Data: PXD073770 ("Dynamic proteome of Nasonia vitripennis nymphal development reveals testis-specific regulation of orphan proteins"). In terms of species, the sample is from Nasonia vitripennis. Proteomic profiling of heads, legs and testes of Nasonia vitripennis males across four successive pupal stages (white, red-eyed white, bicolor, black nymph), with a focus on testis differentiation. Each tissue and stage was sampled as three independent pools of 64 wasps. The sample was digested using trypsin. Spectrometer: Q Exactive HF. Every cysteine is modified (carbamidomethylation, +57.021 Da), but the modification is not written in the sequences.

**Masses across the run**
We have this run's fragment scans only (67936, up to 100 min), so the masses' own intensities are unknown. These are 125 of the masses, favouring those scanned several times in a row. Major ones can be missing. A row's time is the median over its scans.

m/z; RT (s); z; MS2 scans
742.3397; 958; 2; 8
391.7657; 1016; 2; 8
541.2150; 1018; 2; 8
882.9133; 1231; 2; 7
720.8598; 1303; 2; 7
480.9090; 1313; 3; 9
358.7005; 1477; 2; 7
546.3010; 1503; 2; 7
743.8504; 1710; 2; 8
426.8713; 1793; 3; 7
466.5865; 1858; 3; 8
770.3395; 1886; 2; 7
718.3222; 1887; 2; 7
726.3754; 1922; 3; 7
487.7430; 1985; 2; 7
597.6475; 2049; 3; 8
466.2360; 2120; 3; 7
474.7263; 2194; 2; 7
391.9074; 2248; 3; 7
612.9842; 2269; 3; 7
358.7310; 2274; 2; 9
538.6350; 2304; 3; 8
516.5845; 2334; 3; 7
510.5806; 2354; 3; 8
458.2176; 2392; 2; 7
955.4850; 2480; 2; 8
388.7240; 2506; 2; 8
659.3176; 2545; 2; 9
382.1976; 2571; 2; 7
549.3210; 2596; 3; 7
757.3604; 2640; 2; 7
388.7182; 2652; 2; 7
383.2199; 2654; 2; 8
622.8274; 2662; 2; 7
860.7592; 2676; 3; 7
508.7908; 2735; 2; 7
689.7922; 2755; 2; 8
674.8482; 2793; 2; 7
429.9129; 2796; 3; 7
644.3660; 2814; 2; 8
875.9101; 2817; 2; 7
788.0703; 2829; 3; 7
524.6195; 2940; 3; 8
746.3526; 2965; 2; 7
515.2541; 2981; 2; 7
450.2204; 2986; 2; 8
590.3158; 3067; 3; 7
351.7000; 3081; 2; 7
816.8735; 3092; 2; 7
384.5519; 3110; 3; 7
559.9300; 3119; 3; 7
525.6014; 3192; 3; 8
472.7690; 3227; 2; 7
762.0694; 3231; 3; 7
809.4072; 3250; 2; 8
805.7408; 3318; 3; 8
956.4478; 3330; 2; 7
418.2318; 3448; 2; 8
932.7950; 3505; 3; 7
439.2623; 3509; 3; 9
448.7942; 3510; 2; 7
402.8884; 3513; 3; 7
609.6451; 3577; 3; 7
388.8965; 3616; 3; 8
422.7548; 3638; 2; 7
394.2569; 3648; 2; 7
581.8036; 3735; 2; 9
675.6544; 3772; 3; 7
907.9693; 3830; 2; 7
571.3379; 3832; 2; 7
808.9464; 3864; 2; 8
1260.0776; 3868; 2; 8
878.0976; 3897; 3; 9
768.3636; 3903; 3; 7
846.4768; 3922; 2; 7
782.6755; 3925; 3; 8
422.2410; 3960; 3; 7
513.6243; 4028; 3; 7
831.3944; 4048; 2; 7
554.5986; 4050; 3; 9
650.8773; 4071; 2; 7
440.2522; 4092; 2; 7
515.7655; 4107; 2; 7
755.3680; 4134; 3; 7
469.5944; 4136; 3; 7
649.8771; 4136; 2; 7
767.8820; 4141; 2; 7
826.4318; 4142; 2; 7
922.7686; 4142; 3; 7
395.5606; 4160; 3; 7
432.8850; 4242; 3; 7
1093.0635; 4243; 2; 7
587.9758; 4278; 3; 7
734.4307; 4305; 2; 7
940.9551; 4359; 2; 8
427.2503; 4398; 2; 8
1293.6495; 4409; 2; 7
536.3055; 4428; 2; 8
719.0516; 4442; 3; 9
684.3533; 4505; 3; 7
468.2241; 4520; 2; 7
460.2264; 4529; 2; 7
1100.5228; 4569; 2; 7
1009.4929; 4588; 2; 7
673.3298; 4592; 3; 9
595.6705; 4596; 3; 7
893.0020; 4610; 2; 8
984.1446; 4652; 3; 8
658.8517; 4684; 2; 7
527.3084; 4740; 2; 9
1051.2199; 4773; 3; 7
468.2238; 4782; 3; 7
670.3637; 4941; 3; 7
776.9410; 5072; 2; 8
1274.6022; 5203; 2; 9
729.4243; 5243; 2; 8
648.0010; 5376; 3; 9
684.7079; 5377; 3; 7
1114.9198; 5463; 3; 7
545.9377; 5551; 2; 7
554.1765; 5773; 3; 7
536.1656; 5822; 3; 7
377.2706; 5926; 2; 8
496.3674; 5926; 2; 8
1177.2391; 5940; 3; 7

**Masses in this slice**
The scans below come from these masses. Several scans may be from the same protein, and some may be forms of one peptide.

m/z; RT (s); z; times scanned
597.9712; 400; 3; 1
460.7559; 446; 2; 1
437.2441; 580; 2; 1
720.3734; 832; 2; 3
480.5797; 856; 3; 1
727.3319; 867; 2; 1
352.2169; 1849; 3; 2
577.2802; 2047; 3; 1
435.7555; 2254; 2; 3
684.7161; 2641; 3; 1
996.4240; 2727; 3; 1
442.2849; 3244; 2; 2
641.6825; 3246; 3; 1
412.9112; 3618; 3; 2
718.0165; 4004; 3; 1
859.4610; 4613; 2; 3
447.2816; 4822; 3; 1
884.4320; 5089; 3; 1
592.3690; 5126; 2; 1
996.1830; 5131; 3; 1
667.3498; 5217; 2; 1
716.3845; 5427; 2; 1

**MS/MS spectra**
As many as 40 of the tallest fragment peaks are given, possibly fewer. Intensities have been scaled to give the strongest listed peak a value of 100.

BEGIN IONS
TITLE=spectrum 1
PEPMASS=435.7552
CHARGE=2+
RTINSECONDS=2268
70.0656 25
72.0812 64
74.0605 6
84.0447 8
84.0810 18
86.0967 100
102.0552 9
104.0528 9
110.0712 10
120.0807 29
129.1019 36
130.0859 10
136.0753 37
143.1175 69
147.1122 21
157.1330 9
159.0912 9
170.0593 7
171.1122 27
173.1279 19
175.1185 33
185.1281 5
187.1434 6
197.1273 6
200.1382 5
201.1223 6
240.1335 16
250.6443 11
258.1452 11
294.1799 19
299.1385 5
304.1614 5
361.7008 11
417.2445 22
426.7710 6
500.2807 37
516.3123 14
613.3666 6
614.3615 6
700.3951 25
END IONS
Sequence: AVSLPVER (confidence 0.98)
Annotation:
y_1: 175.1185
y_2: 304.1614
y_4: 500.2807
y_4 2+: 250.6443
y_5: 613.3666
y_6: 700.3951
b_2: 171.1122
b_3: 258.1452
b_3-H2O: 240.1335
a_2: 143.1175
int. SL-CO: 173.1279
int. PV: 197.1273
int. SL: 201.1223
immonium P: 70.0656
immonium V: 72.0812
immonium E-H2O: 84.0447
immonium L/I: 86.0967
immonium E: 102.0552

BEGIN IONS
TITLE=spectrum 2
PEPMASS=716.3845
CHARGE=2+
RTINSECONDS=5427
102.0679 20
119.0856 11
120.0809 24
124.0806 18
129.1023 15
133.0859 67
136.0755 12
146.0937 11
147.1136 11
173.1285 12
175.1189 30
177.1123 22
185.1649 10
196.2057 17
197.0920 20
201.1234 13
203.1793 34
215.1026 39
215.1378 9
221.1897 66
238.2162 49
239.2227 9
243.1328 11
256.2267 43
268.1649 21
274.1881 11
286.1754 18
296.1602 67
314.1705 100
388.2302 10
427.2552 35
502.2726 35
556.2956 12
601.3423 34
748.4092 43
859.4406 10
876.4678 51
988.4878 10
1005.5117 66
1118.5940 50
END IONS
Sequence: (ac)-ATVLEQFVNNVR (confidence 0.99)
Annotation:
y_1: 175.1189
y_2: 274.1881
y_3: 388.2302
y_4: 502.2726
y_5: 601.3423
y_6: 748.4092
y_7: 876.4678
y_8: 1005.5117
y_9: 1118.5940
b_2: 215.1026
b_3: 314.1705
b_4: 427.2552
b_5: 556.2956
y_7-NH3: 859.4406
y_8-NH3: 988.4878
b_2-H2O: 197.0920
b_3-H2O: 296.1602
a_3: 286.1754
int. TV-CO: 173.1285
int. TV: 201.1234
int. LE-CO: 215.1378
int. LE: 243.1328
immonium F: 120.0809

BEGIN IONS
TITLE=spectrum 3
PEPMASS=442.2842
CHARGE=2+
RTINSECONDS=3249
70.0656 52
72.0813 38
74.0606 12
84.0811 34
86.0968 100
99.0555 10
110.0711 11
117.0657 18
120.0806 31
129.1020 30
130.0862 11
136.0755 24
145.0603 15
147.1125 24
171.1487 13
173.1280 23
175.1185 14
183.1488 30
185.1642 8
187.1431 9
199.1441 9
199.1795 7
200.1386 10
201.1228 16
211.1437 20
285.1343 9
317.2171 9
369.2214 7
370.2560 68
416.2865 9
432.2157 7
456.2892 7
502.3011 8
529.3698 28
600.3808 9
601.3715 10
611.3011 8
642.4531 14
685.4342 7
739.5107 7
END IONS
Sequence: GSPLLVGIK (confidence 0.99)
Annotation:
y_1: 147.1125
y_3: 317.2171
y_4: 416.2865
y_5: 529.3698
y_6: 642.4531
y_7: 739.5107
y_7 2+: 370.2560
b_2: 145.0603
y_1-H2O: 129.1020
y_1-NH3: 130.0862
a_2: 117.0657
int. PL-CO: 183.1488
int. PL: 211.1437
immonium P: 70.0656
immonium V: 72.0813
immonium K-NH3: 84.0811
immonium L/I: 86.0968

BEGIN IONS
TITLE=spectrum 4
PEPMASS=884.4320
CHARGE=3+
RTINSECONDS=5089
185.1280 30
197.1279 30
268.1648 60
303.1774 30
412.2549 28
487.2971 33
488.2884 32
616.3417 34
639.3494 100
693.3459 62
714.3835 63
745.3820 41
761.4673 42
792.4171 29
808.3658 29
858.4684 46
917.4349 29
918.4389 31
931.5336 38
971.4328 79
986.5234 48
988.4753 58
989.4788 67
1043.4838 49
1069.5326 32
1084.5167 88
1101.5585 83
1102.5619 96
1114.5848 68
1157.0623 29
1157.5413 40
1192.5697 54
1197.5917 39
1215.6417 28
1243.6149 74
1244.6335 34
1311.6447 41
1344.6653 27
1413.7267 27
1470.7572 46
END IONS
Sequence: APVANLNMFGSTHNIIYDFWQGR (confidence 0.90)
Annotation:
y_5: 693.3459
y_6: 808.3658
y_7: 971.4328
y_8: 1084.5167
y_9: 1197.5917
y_10: 1311.6447
y_17 2+: 1043.4838
y_20 2+: 1192.5697
b_3: 268.1648

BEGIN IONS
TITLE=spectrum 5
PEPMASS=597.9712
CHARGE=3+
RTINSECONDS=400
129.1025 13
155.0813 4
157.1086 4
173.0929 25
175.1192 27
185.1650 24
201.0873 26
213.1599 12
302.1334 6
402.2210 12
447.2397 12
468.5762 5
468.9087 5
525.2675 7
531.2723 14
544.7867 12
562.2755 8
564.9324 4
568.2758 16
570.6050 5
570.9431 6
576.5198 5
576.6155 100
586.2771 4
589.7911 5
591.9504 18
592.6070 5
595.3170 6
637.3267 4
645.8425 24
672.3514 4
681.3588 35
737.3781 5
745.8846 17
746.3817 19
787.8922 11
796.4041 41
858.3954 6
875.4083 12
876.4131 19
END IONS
Sequence: AETEATTTEHRPHRR (confidence 0.90)
Annotation:
y_1: 175.1192
y_8 2+: 544.7867
y_9 2+: 595.3170
y_10 2+: 645.8425
y_11 2+: 681.3588
y_12 2+: 745.8846
y_13 2+: 796.4041
y_13 3+: 531.2723
b_2: 201.0873
b_3: 302.1334
y_1-H2O: 157.1086
y_10-NH3 2+: 637.3267
y_11-H2O 2+: 672.3514
y_12-NH3 2+: 737.3781
y_13-NH3 2+: 787.8922
a_2: 173.0929
y_12 2+ iso1: 746.3817

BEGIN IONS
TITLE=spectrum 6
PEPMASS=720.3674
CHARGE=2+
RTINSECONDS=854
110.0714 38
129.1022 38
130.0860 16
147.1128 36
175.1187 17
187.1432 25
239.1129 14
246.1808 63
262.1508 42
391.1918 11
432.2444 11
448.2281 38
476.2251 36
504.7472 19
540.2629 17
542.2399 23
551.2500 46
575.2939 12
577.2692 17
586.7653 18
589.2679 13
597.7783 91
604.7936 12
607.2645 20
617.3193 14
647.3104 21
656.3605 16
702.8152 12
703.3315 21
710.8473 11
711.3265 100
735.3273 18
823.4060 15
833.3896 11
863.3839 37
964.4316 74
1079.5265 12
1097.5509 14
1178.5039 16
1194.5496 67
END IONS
Sequence: RGEEHTLGQADVK (confidence 0.99)
Annotation:
y_1: 147.1128
y_2: 246.1808
y_4: 432.2444
y_6: 617.3193
y_10: 1097.5509
b_7: 823.4060
b_9 2+: 504.7472
b_10: 1079.5265
b_10 2+: 540.2629
b_11: 1194.5496
b_11 2+: 597.7783
b_12 2+: 647.3104
y_1-H2O: 129.1022
y_1-NH3: 130.0860
y_11-H2O 2+: 604.7936
b_11-NH3 2+: 589.2679
int. HT: 239.1129
immonium H: 110.0714

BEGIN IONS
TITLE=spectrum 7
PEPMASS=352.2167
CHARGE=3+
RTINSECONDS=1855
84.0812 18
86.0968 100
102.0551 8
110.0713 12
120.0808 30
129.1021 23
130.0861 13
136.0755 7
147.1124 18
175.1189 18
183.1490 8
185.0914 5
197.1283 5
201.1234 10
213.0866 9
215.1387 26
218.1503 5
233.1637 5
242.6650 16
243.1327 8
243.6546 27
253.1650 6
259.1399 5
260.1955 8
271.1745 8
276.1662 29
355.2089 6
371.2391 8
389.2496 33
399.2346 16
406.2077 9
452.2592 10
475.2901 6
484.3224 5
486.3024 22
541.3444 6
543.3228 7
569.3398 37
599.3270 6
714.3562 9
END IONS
Sequence: LRELGPITR (confidence 0.99)
Annotation:
y_1: 175.1189
y_2: 276.1662
y_3: 389.2496
y_4: 486.3024
y_4 2+: 243.6546
y_5: 543.3228
b_3: 399.2346
b_5: 569.3398
y_2-NH3: 259.1399
b_2-NH3: 253.1650
a_3: 371.2391
a_5: 541.3444
int. IT-H2O: 197.1283
int. IT: 215.1387
int. EL: 243.1327
immonium L/I: 86.0968
immonium E: 102.0551

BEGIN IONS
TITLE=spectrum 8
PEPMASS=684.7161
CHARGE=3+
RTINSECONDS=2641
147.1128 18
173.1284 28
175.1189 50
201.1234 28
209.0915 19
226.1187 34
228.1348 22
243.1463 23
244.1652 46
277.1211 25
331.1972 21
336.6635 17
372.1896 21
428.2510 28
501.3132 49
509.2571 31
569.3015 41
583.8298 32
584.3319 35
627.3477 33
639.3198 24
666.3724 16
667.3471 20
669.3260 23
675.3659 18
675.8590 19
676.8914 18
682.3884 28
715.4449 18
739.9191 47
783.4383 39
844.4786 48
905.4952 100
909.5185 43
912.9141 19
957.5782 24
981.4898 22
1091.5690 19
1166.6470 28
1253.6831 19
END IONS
Sequence: KNPFSPSLSHLETIPTKR (confidence 0.90)
Annotation:
y_1: 175.1189
y_4: 501.3132
y_6: 715.4449
y_8: 957.5782
y_13 2+: 739.9191
y_14 2+: 783.4383
y_16 2+: 905.4952
b_2: 243.1463
y_12-H2O 2+: 682.3884
b_2-NH3: 226.1187

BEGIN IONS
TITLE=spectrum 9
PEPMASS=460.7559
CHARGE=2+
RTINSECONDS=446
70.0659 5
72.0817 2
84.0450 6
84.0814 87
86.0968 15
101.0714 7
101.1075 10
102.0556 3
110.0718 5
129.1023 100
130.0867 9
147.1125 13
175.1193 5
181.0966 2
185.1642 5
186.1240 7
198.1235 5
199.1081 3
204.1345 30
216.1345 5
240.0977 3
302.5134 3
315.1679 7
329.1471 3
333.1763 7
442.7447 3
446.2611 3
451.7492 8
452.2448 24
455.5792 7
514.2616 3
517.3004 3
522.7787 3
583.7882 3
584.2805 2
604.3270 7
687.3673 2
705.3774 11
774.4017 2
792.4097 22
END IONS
Sequence: KSTSALEGK (confidence 0.99)
Annotation:
y_1: 147.1125
y_2: 204.1345
y_3: 333.1763
y_4: 446.2611
y_5: 517.3004
y_6: 604.3270
y_7: 705.3774
y_8: 792.4097
b_2: 216.1345
b_8: 774.4017
y_1-H2O: 129.1023
y_1-NH3: 130.0867
y_2-H2O: 186.1240
y_3-H2O: 315.1679
y_7-H2O: 687.3673
b_2-H2O: 198.1235
b_2-NH3: 199.1081
a_1: 101.1075
precursor-H2O 2+: 451.7492
precursor-NH3 2+: 452.2448
immonium E-H2O: 84.0450
immonium K-NH3: 84.0814
immonium L/I: 86.0968
immonium E: 102.0556

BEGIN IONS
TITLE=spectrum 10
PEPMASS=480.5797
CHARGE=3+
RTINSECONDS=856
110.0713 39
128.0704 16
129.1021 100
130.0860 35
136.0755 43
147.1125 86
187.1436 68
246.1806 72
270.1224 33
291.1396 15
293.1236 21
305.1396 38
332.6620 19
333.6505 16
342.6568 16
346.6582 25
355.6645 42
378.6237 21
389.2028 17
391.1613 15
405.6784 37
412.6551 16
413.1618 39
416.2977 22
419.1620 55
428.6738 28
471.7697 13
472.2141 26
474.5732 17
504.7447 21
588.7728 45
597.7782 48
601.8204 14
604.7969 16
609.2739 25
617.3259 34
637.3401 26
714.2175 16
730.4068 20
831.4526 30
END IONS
The same neutral mass as scan 6, at another charge and at about the same time. Shared peaks include that scan's b_9 2+, b_11 2+, y_1, y_2 and y_6.
Sequence: RGEEHTLGQADVK (confidence 0.99)
Annotation:
y_1: 147.1125
y_2: 246.1806
y_6: 617.3259
y_7: 730.4068
y_8: 831.4526
b_4: 472.2141
b_5: 609.2739
b_5 2+: 305.1396
b_6 2+: 355.6645
b_9 2+: 504.7447
b_11 2+: 597.7782
y_1-H2O: 129.1021
y_1-NH3: 130.0860
y_11-H2O 2+: 604.7969
b_6-H2O 2+: 346.6582
b_11-H2O 2+: 588.7728
precursor-H2O 3+: 474.5732
immonium H: 110.0713

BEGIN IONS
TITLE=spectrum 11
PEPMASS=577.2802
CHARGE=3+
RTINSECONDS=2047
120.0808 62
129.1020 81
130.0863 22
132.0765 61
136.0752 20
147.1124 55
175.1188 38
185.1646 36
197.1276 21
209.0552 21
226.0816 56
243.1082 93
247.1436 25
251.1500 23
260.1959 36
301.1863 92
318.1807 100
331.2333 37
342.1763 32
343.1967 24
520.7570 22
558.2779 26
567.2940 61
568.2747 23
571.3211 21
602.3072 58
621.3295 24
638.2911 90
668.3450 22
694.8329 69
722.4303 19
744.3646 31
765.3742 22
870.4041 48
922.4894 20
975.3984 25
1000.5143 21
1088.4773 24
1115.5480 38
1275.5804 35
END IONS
Sequence: NQVICDYDRPPAPGK (confidence 0.99)
Annotation:
y_1: 147.1124
y_3: 301.1863
y_7: 722.4303
y_9: 1000.5143
y_10: 1115.5480
y_10 2+: 558.2779
y_11: 1275.5804
y_11 2+: 638.2911
y_12 2+: 694.8329
y_13 2+: 744.3646
b_2: 243.1082
b_3: 342.1763
y_1-H2O: 129.1020
y_1-NH3: 130.0863
b_2-NH3: 226.0816
immonium Y: 136.0752

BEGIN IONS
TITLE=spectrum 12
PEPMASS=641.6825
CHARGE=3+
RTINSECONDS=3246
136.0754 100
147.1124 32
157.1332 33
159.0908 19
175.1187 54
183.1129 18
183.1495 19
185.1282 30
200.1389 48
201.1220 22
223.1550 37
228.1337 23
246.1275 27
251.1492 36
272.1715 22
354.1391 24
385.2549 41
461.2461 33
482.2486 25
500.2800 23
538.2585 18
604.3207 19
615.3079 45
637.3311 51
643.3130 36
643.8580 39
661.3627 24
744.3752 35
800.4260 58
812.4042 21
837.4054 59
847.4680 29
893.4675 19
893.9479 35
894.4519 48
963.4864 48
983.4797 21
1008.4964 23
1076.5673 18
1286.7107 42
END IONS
Sequence: LATDHVPILYGKDDLPR (confidence 0.99)
Annotation:
y_1: 175.1187
y_2: 272.1715
y_3: 385.2549
y_4: 500.2800
y_5: 615.3079
y_7: 800.4260
y_8: 963.4864
y_8 2+: 482.2486
y_9: 1076.5673
y_11: 1286.7107
y_11 2+: 643.8580
b_2: 185.1282
b_5: 538.2585
b_6: 637.3311
b_8: 847.4680
a_2: 157.1332
int. TDH: 354.1391
immonium Y: 136.0754

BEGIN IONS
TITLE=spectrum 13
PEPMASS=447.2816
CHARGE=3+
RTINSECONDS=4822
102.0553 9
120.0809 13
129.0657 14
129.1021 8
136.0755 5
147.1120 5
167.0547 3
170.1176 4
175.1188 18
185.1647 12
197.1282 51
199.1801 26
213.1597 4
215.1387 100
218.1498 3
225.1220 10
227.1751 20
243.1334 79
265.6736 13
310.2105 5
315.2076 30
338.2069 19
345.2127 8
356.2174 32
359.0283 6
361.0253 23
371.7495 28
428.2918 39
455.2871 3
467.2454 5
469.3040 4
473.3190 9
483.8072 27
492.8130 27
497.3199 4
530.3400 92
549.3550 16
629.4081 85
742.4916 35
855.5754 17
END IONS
Sequence: EILELLVGGLKR (confidence 0.99)
Annotation:
y_1: 175.1188
y_4: 473.3190
y_5: 530.3400
y_5 2+: 265.6736
y_6: 629.4081
y_6 2+: 315.2076
y_7: 742.4916
y_7 2+: 371.7495
y_8: 855.5754
y_8 2+: 428.2918
y_9 2+: 492.8130
y_10 2+: 549.3550
b_2: 243.1334
b_3: 356.2174
y_9-H2O 2+: 483.8072
b_2-H2O: 225.1220
b_3-H2O: 338.2069
b_4-H2O: 467.2454
a_1: 102.0553
a_2: 215.1387
int. LV-CO: 185.1647
int. IL-CO: 199.1801
int. LV: 213.1597
int. IL: 227.1751
int. ELLV: 455.2871
int. ILEL: 469.3040

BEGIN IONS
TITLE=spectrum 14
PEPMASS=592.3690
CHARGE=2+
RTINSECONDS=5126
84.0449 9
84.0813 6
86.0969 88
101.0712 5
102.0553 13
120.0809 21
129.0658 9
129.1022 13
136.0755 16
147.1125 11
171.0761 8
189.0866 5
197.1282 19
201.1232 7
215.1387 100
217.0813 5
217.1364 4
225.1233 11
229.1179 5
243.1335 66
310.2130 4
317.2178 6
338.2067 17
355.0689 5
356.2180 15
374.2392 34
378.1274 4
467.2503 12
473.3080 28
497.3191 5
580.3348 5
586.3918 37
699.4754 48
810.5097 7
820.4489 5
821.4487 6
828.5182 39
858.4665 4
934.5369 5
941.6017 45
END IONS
Compared with scan 13, this peptide measures about 156.10 Da lighter. Shared peaks include that scan's b_2 and b_3. Shifted by that mass: that scan's y_4 to 317.2178 (y_3 here), y_5 to 374.2392 (y_4 here), y_6 to 473.3080 (y_5 here), y_7 to 586.3918 (y_6 here), y_8 to 699.4754 (y_7 here).
Sequence: EILELLVGGLK (confidence 0.99)
Annotation:
y_1: 147.1125
y_3: 317.2178
y_4: 374.2392
y_5: 473.3080
y_6: 586.3918
y_7: 699.4754
y_8: 828.5182
y_9: 941.6017
b_2: 243.1335
b_3: 356.2180
y_1-H2O: 129.1022
b_2-H2O: 225.1233
b_3-H2O: 338.2067
b_4-H2O: 467.2503
b_5-H2O: 580.3348
a_1: 102.0553
a_2: 215.1387
immonium E-H2O: 84.0449
immonium K-NH3: 84.0813
immonium L/I: 86.0969

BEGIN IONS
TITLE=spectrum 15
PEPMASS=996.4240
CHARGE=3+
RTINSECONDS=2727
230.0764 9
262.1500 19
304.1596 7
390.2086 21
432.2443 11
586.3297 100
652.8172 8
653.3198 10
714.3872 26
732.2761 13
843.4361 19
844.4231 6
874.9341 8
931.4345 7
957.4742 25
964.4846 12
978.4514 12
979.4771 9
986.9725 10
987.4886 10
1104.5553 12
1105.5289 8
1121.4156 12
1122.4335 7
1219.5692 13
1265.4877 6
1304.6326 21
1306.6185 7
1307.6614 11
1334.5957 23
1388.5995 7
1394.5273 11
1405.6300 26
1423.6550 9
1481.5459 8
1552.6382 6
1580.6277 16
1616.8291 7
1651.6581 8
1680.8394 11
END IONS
Sequence: DNSSDTDRTEGSESVADDFNEQPVQSR at M+2 (confidence 0.99)
Annotation:
y_2: 262.1500
y_3: 390.2086
y_5: 586.3297
y_6: 714.3872
y_7: 843.4361
y_8: 957.4742
y_10: 1219.5692
y_11: 1334.5957
y_12: 1405.6300
b_2: 230.0764
b_12: 1265.4877
b_13: 1394.5273
b_14: 1481.5459
b_15: 1580.6277
b_16: 1651.6581
y_12-NH3: 1388.5995
b_14-H2O 2+: 732.2761
a_15: 1552.6382

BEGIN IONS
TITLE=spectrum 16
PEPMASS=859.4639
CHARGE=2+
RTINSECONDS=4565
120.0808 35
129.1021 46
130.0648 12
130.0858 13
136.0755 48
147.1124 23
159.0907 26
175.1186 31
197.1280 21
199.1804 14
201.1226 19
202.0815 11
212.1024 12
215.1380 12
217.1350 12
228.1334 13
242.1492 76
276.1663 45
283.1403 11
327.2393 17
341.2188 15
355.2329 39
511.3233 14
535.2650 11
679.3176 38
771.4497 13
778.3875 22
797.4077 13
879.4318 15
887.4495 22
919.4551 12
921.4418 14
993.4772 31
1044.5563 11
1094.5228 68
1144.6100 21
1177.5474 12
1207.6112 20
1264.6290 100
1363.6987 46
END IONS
Sequence: GALIVGITNTVGSSICR (confidence 0.99)
Annotation:
y_1: 175.1186
y_4: 535.2650
y_6: 679.3176
y_7: 778.3875
y_8: 879.4318
y_9: 993.4772
y_10: 1094.5228
y_11: 1207.6112
y_12: 1264.6290
y_13: 1363.6987
b_3: 242.1492
b_4: 355.2329
b_6: 511.3233
a_4: 327.2393
int. IT-H2O: 197.1280
int. TV: 201.1226
int. IT: 215.1380

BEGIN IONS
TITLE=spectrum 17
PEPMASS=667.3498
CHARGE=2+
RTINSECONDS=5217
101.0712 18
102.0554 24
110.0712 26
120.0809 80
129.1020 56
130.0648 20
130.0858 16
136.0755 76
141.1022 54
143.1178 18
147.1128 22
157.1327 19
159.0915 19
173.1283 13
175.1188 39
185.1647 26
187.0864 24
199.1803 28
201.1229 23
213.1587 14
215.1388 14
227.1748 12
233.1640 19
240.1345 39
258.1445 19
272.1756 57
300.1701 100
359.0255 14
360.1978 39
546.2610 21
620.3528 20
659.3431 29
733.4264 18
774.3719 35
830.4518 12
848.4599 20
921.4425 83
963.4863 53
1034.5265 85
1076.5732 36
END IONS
Sequence: LWIFDLADGAGR (confidence 0.99)
Annotation:
y_1: 175.1188
y_4: 360.1978
y_6: 546.2610
y_7: 659.3431
y_8: 774.3719
y_9: 921.4425
y_10: 1034.5265
b_2: 300.1701
a_2: 272.1756
immonium F: 120.0809
immonium W: 159.0915

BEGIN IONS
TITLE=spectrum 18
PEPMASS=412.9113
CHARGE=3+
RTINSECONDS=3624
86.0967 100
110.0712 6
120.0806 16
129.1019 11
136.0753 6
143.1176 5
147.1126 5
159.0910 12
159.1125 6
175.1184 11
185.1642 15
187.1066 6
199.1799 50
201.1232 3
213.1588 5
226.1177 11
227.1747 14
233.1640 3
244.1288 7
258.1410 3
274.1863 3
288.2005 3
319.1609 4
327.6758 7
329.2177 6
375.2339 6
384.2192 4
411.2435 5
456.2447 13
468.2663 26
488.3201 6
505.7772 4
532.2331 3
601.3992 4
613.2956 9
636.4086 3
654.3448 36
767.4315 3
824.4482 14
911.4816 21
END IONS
Sequence: LIVSGLWGHVR (confidence 0.99)
Annotation:
y_1: 175.1184
y_2: 274.1863
y_3: 411.2435
y_4: 468.2663
y_5: 654.3448
y_5 2+: 327.6758
y_6: 767.4315
y_6 2+: 384.2192
y_7: 824.4482
y_8: 911.4816
y_8 2+: 456.2447
y_9 2+: 505.7772
b_2: 227.1747
y_5-NH3 2+: 319.1609
a_2: 199.1799
int. VS-CO: 159.1125
int. IV-CO: 185.1642
int. VS: 187.1066
int. IV: 213.1588
int. VSG-H2O: 226.1177
int. VSG: 244.1288
immonium L/I: 86.0967
immonium H: 110.0712
immonium W: 159.0910

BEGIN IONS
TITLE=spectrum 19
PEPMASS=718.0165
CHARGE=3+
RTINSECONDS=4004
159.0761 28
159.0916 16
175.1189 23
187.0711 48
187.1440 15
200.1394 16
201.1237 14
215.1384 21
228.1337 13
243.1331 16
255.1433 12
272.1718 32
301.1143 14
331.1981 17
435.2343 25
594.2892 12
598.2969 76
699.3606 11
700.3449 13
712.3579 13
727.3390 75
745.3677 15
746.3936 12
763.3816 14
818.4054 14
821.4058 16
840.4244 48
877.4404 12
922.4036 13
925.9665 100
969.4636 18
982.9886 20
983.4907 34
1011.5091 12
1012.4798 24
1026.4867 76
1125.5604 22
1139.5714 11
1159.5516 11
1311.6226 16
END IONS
Sequence: GENPLDRETIGELEYYPR at M+1 (confidence 0.99)
Annotation:
y_1: 175.1189
y_2: 272.1718
y_3: 435.2343
y_4: 598.2969
y_5: 727.3390
y_6: 840.4244
y_7: 969.4636
y_8: 1026.4867
y_9: 1139.5714
y_12 2+: 763.3816
y_14 2+: 877.4404
y_15 2+: 925.9665
y_16 2+: 982.9886
b_2: 187.0711
b_3: 301.1143
b_10: 1125.5604
b_12: 1311.6226
y_2-NH3: 255.1433
a_2: 159.0761
int. TI-CO: 187.1440
int. TI: 215.1384
int. EL: 243.1331
int. PLDRET: 712.3579
y_16 2+ iso1: 983.4907

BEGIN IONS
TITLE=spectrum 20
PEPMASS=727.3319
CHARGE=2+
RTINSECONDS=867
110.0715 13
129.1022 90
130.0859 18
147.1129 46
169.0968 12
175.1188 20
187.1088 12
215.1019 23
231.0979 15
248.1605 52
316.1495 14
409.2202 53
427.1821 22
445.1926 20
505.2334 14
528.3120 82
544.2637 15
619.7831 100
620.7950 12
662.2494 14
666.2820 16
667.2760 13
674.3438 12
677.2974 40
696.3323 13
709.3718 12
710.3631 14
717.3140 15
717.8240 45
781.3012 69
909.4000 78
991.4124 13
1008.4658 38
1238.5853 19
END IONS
Sequence: none found

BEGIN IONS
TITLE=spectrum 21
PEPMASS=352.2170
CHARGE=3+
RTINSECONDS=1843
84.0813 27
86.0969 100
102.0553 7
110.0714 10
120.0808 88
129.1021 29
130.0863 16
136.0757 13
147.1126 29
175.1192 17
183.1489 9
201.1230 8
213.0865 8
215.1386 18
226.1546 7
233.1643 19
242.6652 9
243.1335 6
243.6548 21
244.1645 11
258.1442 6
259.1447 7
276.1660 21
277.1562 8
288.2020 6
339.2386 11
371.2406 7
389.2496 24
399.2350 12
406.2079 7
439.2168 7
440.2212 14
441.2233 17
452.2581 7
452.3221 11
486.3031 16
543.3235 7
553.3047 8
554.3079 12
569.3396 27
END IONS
Same precursor as scan 7 and at about the same time. Shared peaks include that scan's b_3, b_5, y_1, y_2, y_3, y_4, y_4 2+ and y_5.
Sequence: LRELGPITR (confidence 0.99)
Annotation:
y_1: 175.1192
y_2: 276.1660
y_3: 389.2496
y_4: 486.3031
y_4 2+: 243.6548
y_5: 543.3235
b_3: 399.2350
b_5: 569.3396
a_3: 371.2406
immonium L/I: 86.0969
immonium E: 102.0553

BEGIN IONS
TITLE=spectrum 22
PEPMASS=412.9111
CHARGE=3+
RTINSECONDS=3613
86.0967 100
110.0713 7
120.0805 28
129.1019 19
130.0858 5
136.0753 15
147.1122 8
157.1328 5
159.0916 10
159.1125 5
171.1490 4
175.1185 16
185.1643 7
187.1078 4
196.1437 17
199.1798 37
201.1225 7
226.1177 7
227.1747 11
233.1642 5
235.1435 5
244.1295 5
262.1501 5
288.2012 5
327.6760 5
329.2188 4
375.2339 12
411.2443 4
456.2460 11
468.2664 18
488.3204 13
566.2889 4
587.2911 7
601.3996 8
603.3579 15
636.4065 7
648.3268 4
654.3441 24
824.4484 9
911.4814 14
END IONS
The same precursor as scan 18 and at about the same time. Shared peaks include that scan's y_1, y_3, y_4, y_5, y_5 2+, y_7, y_8 and y_8 2+.
Sequence: LIVSGLWGHVR (confidence 0.99)
Annotation:
y_1: 175.1185
y_3: 411.2443
y_4: 468.2664
y_5: 654.3441
y_5 2+: 327.6760
y_7: 824.4484
y_8: 911.4814
y_8 2+: 456.2460
b_2: 227.1747
a_2: 199.1798
int. VS-CO: 159.1125
int. VS: 187.1078
int. VSG-H2O: 226.1177
int. VSG: 244.1295
immonium L/I: 86.0967
immonium H: 110.0713
immonium W: 159.0916

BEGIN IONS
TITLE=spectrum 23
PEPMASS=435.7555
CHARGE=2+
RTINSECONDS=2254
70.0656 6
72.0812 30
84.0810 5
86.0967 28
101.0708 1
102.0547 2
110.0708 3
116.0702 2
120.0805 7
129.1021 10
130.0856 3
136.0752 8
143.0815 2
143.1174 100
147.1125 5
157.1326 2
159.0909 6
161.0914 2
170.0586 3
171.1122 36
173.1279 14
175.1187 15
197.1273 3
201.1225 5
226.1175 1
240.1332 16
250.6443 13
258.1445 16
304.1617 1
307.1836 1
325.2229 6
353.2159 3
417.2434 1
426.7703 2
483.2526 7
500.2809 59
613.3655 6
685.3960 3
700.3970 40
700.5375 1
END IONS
The same precursor as scan 1 and at about the same time. The peaks in common include that scan's b_2, b_3, y_1, y_2, y_4, y_4 2+, y_5 and y_6.
Sequence: AVSLPVER (confidence 0.99)
Annotation:
y_1: 175.1187
y_2: 304.1617
y_4: 500.2809
y_4 2+: 250.6443
y_5: 613.3655
y_5 2+: 307.1836
y_6: 700.3970
b_2: 171.1122
b_3: 258.1445
y_4-NH3: 483.2526
b_3-H2O: 240.1332
b_4-H2O: 353.2159
a_2: 143.1174
int. SL-CO: 173.1279
int. PV: 197.1273
int. SL: 201.1225
immonium P: 70.0656
immonium V: 72.0812
immonium L/I: 86.0967
immonium E: 102.0547

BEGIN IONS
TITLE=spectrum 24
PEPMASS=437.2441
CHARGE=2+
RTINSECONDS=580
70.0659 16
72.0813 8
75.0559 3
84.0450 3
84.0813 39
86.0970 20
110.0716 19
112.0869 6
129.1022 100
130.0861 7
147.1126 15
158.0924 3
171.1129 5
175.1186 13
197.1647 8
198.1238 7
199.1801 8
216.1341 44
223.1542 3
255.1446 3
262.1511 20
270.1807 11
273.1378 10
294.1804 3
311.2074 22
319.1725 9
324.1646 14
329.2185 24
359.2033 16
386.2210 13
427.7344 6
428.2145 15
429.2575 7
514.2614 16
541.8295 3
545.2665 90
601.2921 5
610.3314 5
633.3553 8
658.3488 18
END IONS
Sequence: SKLPESGR (confidence 0.95)
Annotation:
y_1: 175.1186
y_3: 319.1725
y_5: 545.2665
y_5 2+: 273.1378
y_6: 658.3488
b_2: 216.1341
b_3: 329.2185
y_1-NH3: 158.0924
b_2-H2O: 198.1238
b_3-H2O: 311.2074
immonium P: 70.0659
immonium E-H2O: 84.0450
immonium K-NH3: 84.0813
immonium L/I: 86.0970
immonium R-NH3: 112.0869

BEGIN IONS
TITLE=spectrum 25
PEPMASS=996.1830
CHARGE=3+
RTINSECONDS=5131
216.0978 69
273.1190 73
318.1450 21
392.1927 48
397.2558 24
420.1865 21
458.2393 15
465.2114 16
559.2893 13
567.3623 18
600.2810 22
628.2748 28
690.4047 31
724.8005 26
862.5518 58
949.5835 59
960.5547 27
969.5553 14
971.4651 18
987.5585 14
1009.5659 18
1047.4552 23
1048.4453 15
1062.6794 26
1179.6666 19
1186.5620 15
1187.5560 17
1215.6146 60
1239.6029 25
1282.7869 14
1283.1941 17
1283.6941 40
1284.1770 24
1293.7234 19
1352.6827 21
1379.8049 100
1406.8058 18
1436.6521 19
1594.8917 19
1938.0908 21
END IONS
Sequence: SQGFPGFYYPFVNTPGYLSPVVAVHLK at M+2 (confidence 0.90)
Annotation:
y_3: 397.2558
y_5: 567.3623
y_8: 862.5518
y_9: 949.5835
y_10: 1062.6794
y_13: 1379.8049
y_13 2+: 690.4047
y_15: 1594.8917
y_18: 1938.0908
y_18 2+: 969.5553
y_23 2+: 1283.1941
b_2: 216.0978
b_3: 273.1190
b_4: 420.1865
b_9: 1047.4552
a_4: 392.1927
int. PGY: 318.1450
int. PFVN: 458.2393
int. PGFY: 465.2114
int. PFVNT: 559.2893
int. PGFYY: 628.2748
y_23 2+ iso1: 1283.6941

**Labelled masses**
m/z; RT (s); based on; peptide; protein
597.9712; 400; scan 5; AETEATTTEHRPHRR; glutamine--fructose-6-phosphate transaminase (isomerizing) (A0A7M7IND0)
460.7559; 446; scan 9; KSTSALEGK; Lamin-B receptor (A0A7M7QEI7)
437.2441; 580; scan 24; SKLPESGR; Sodium/potassium-transporting ATPase subunit beta-2 (A0A7M7G5S3)
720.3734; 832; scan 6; RGEEHTLGQADVK; Lamin-B receptor (A0A7M7QEI7)
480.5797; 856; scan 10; RGEEHTLGQADVK; Lamin-B receptor (A0A7M7QEI7)
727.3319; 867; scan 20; no label; -
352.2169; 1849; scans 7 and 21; LRELGPITR; Lamin-B receptor (A0A7M7QEI7)
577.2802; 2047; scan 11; NQVICDYDRPPAPGK; Sodium/potassium-transporting ATPase subunit beta-2 (A0A7M7G5S3)
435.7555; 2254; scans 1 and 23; AVSLPVER; Lamin-B receptor (A0A7M7QEI7)
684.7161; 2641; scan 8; KNPFSPSLSHLETIPTKR; Lamin-B receptor (A0A7M7QEI7)
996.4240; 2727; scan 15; DNSSDTDRTEGSESVADDFNEQPVQSR at M+2; Lamin-B receptor (A0A7M7QEI7)
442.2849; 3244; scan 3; GSPLLVGIK; glutamine--fructose-6-phosphate transaminase (isomerizing) (A0A7M7IND0)
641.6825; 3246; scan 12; LATDHVPILYGKDDLPR; glutamine--fructose-6-phosphate transaminase (isomerizing) (A0A7M7IND0)
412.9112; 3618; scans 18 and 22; LIVSGLWGHVR; Lamin-B receptor (A0A7M7QEI7)
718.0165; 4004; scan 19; GENPLDRETIGELEYYPR at M+1; Sodium/potassium-transporting ATPase subunit beta-2 (A0A7M7G5S3)
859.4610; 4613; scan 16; GALIVGITNTVGSSICR; glutamine--fructose-6-phosphate transaminase (isomerizing) (A0A7M7IND0)
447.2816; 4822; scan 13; EILELLVGGLKR; glutamine--fructose-6-phosphate transaminase (isomerizing) (A0A7M7IND0)
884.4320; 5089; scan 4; APVANLNMFGSTHNIIYDFWQGR; Lamin-B receptor (A0A7M7QEI7)
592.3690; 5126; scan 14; EILELLVGGLK; glutamine--fructose-6-phosphate transaminase (isomerizing) (A0A7M7IND0)
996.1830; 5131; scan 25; SQGFPGFYYPFVNTPGYLSPVVAVHLK at M+2; Sodium/potassium-transporting ATPase subunit beta-2 (A0A7M7G5S3)
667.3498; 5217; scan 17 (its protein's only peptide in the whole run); LWIFDLADGAGR; Small-subunit processome Utp21 domain-containing protein (A0A7M7GEW3) (rests on one peptide)
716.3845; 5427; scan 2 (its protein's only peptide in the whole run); (ac)-ATVLEQFVNNVR; COP9 signalosome complex subunit 3 (A0A7M7GA42) (rests on one peptide)

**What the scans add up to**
- Scans 1, 4, 6, 7, 8, 9, 10, 15, 18, 21, 22 and 23: 8 peptides of Lamin-B receptor (A0A7M7QEI7). These scans cover residues 38-50, 114-149, 177-193, 378-400, 542-559 and 563-573 of its 644 residues.
- Scans 3, 5, 12, 13, 14 and 16: 6 peptides of glutamine--fructose-6-phosphate transaminase (isomerizing) (100122547, A0A7M7IND0). These scans cover residues 18-29, 195-203, 208-224, 228-242 and 451-467 of its 692 residues.
- Scans 11, 19, 24 and 25: 4 peptides of Sodium/potassium-transporting ATPase subunit beta-2 (100120601, A0A7M7G5S3). These scans cover residues 143-165 and 242-286 of its 327 residues.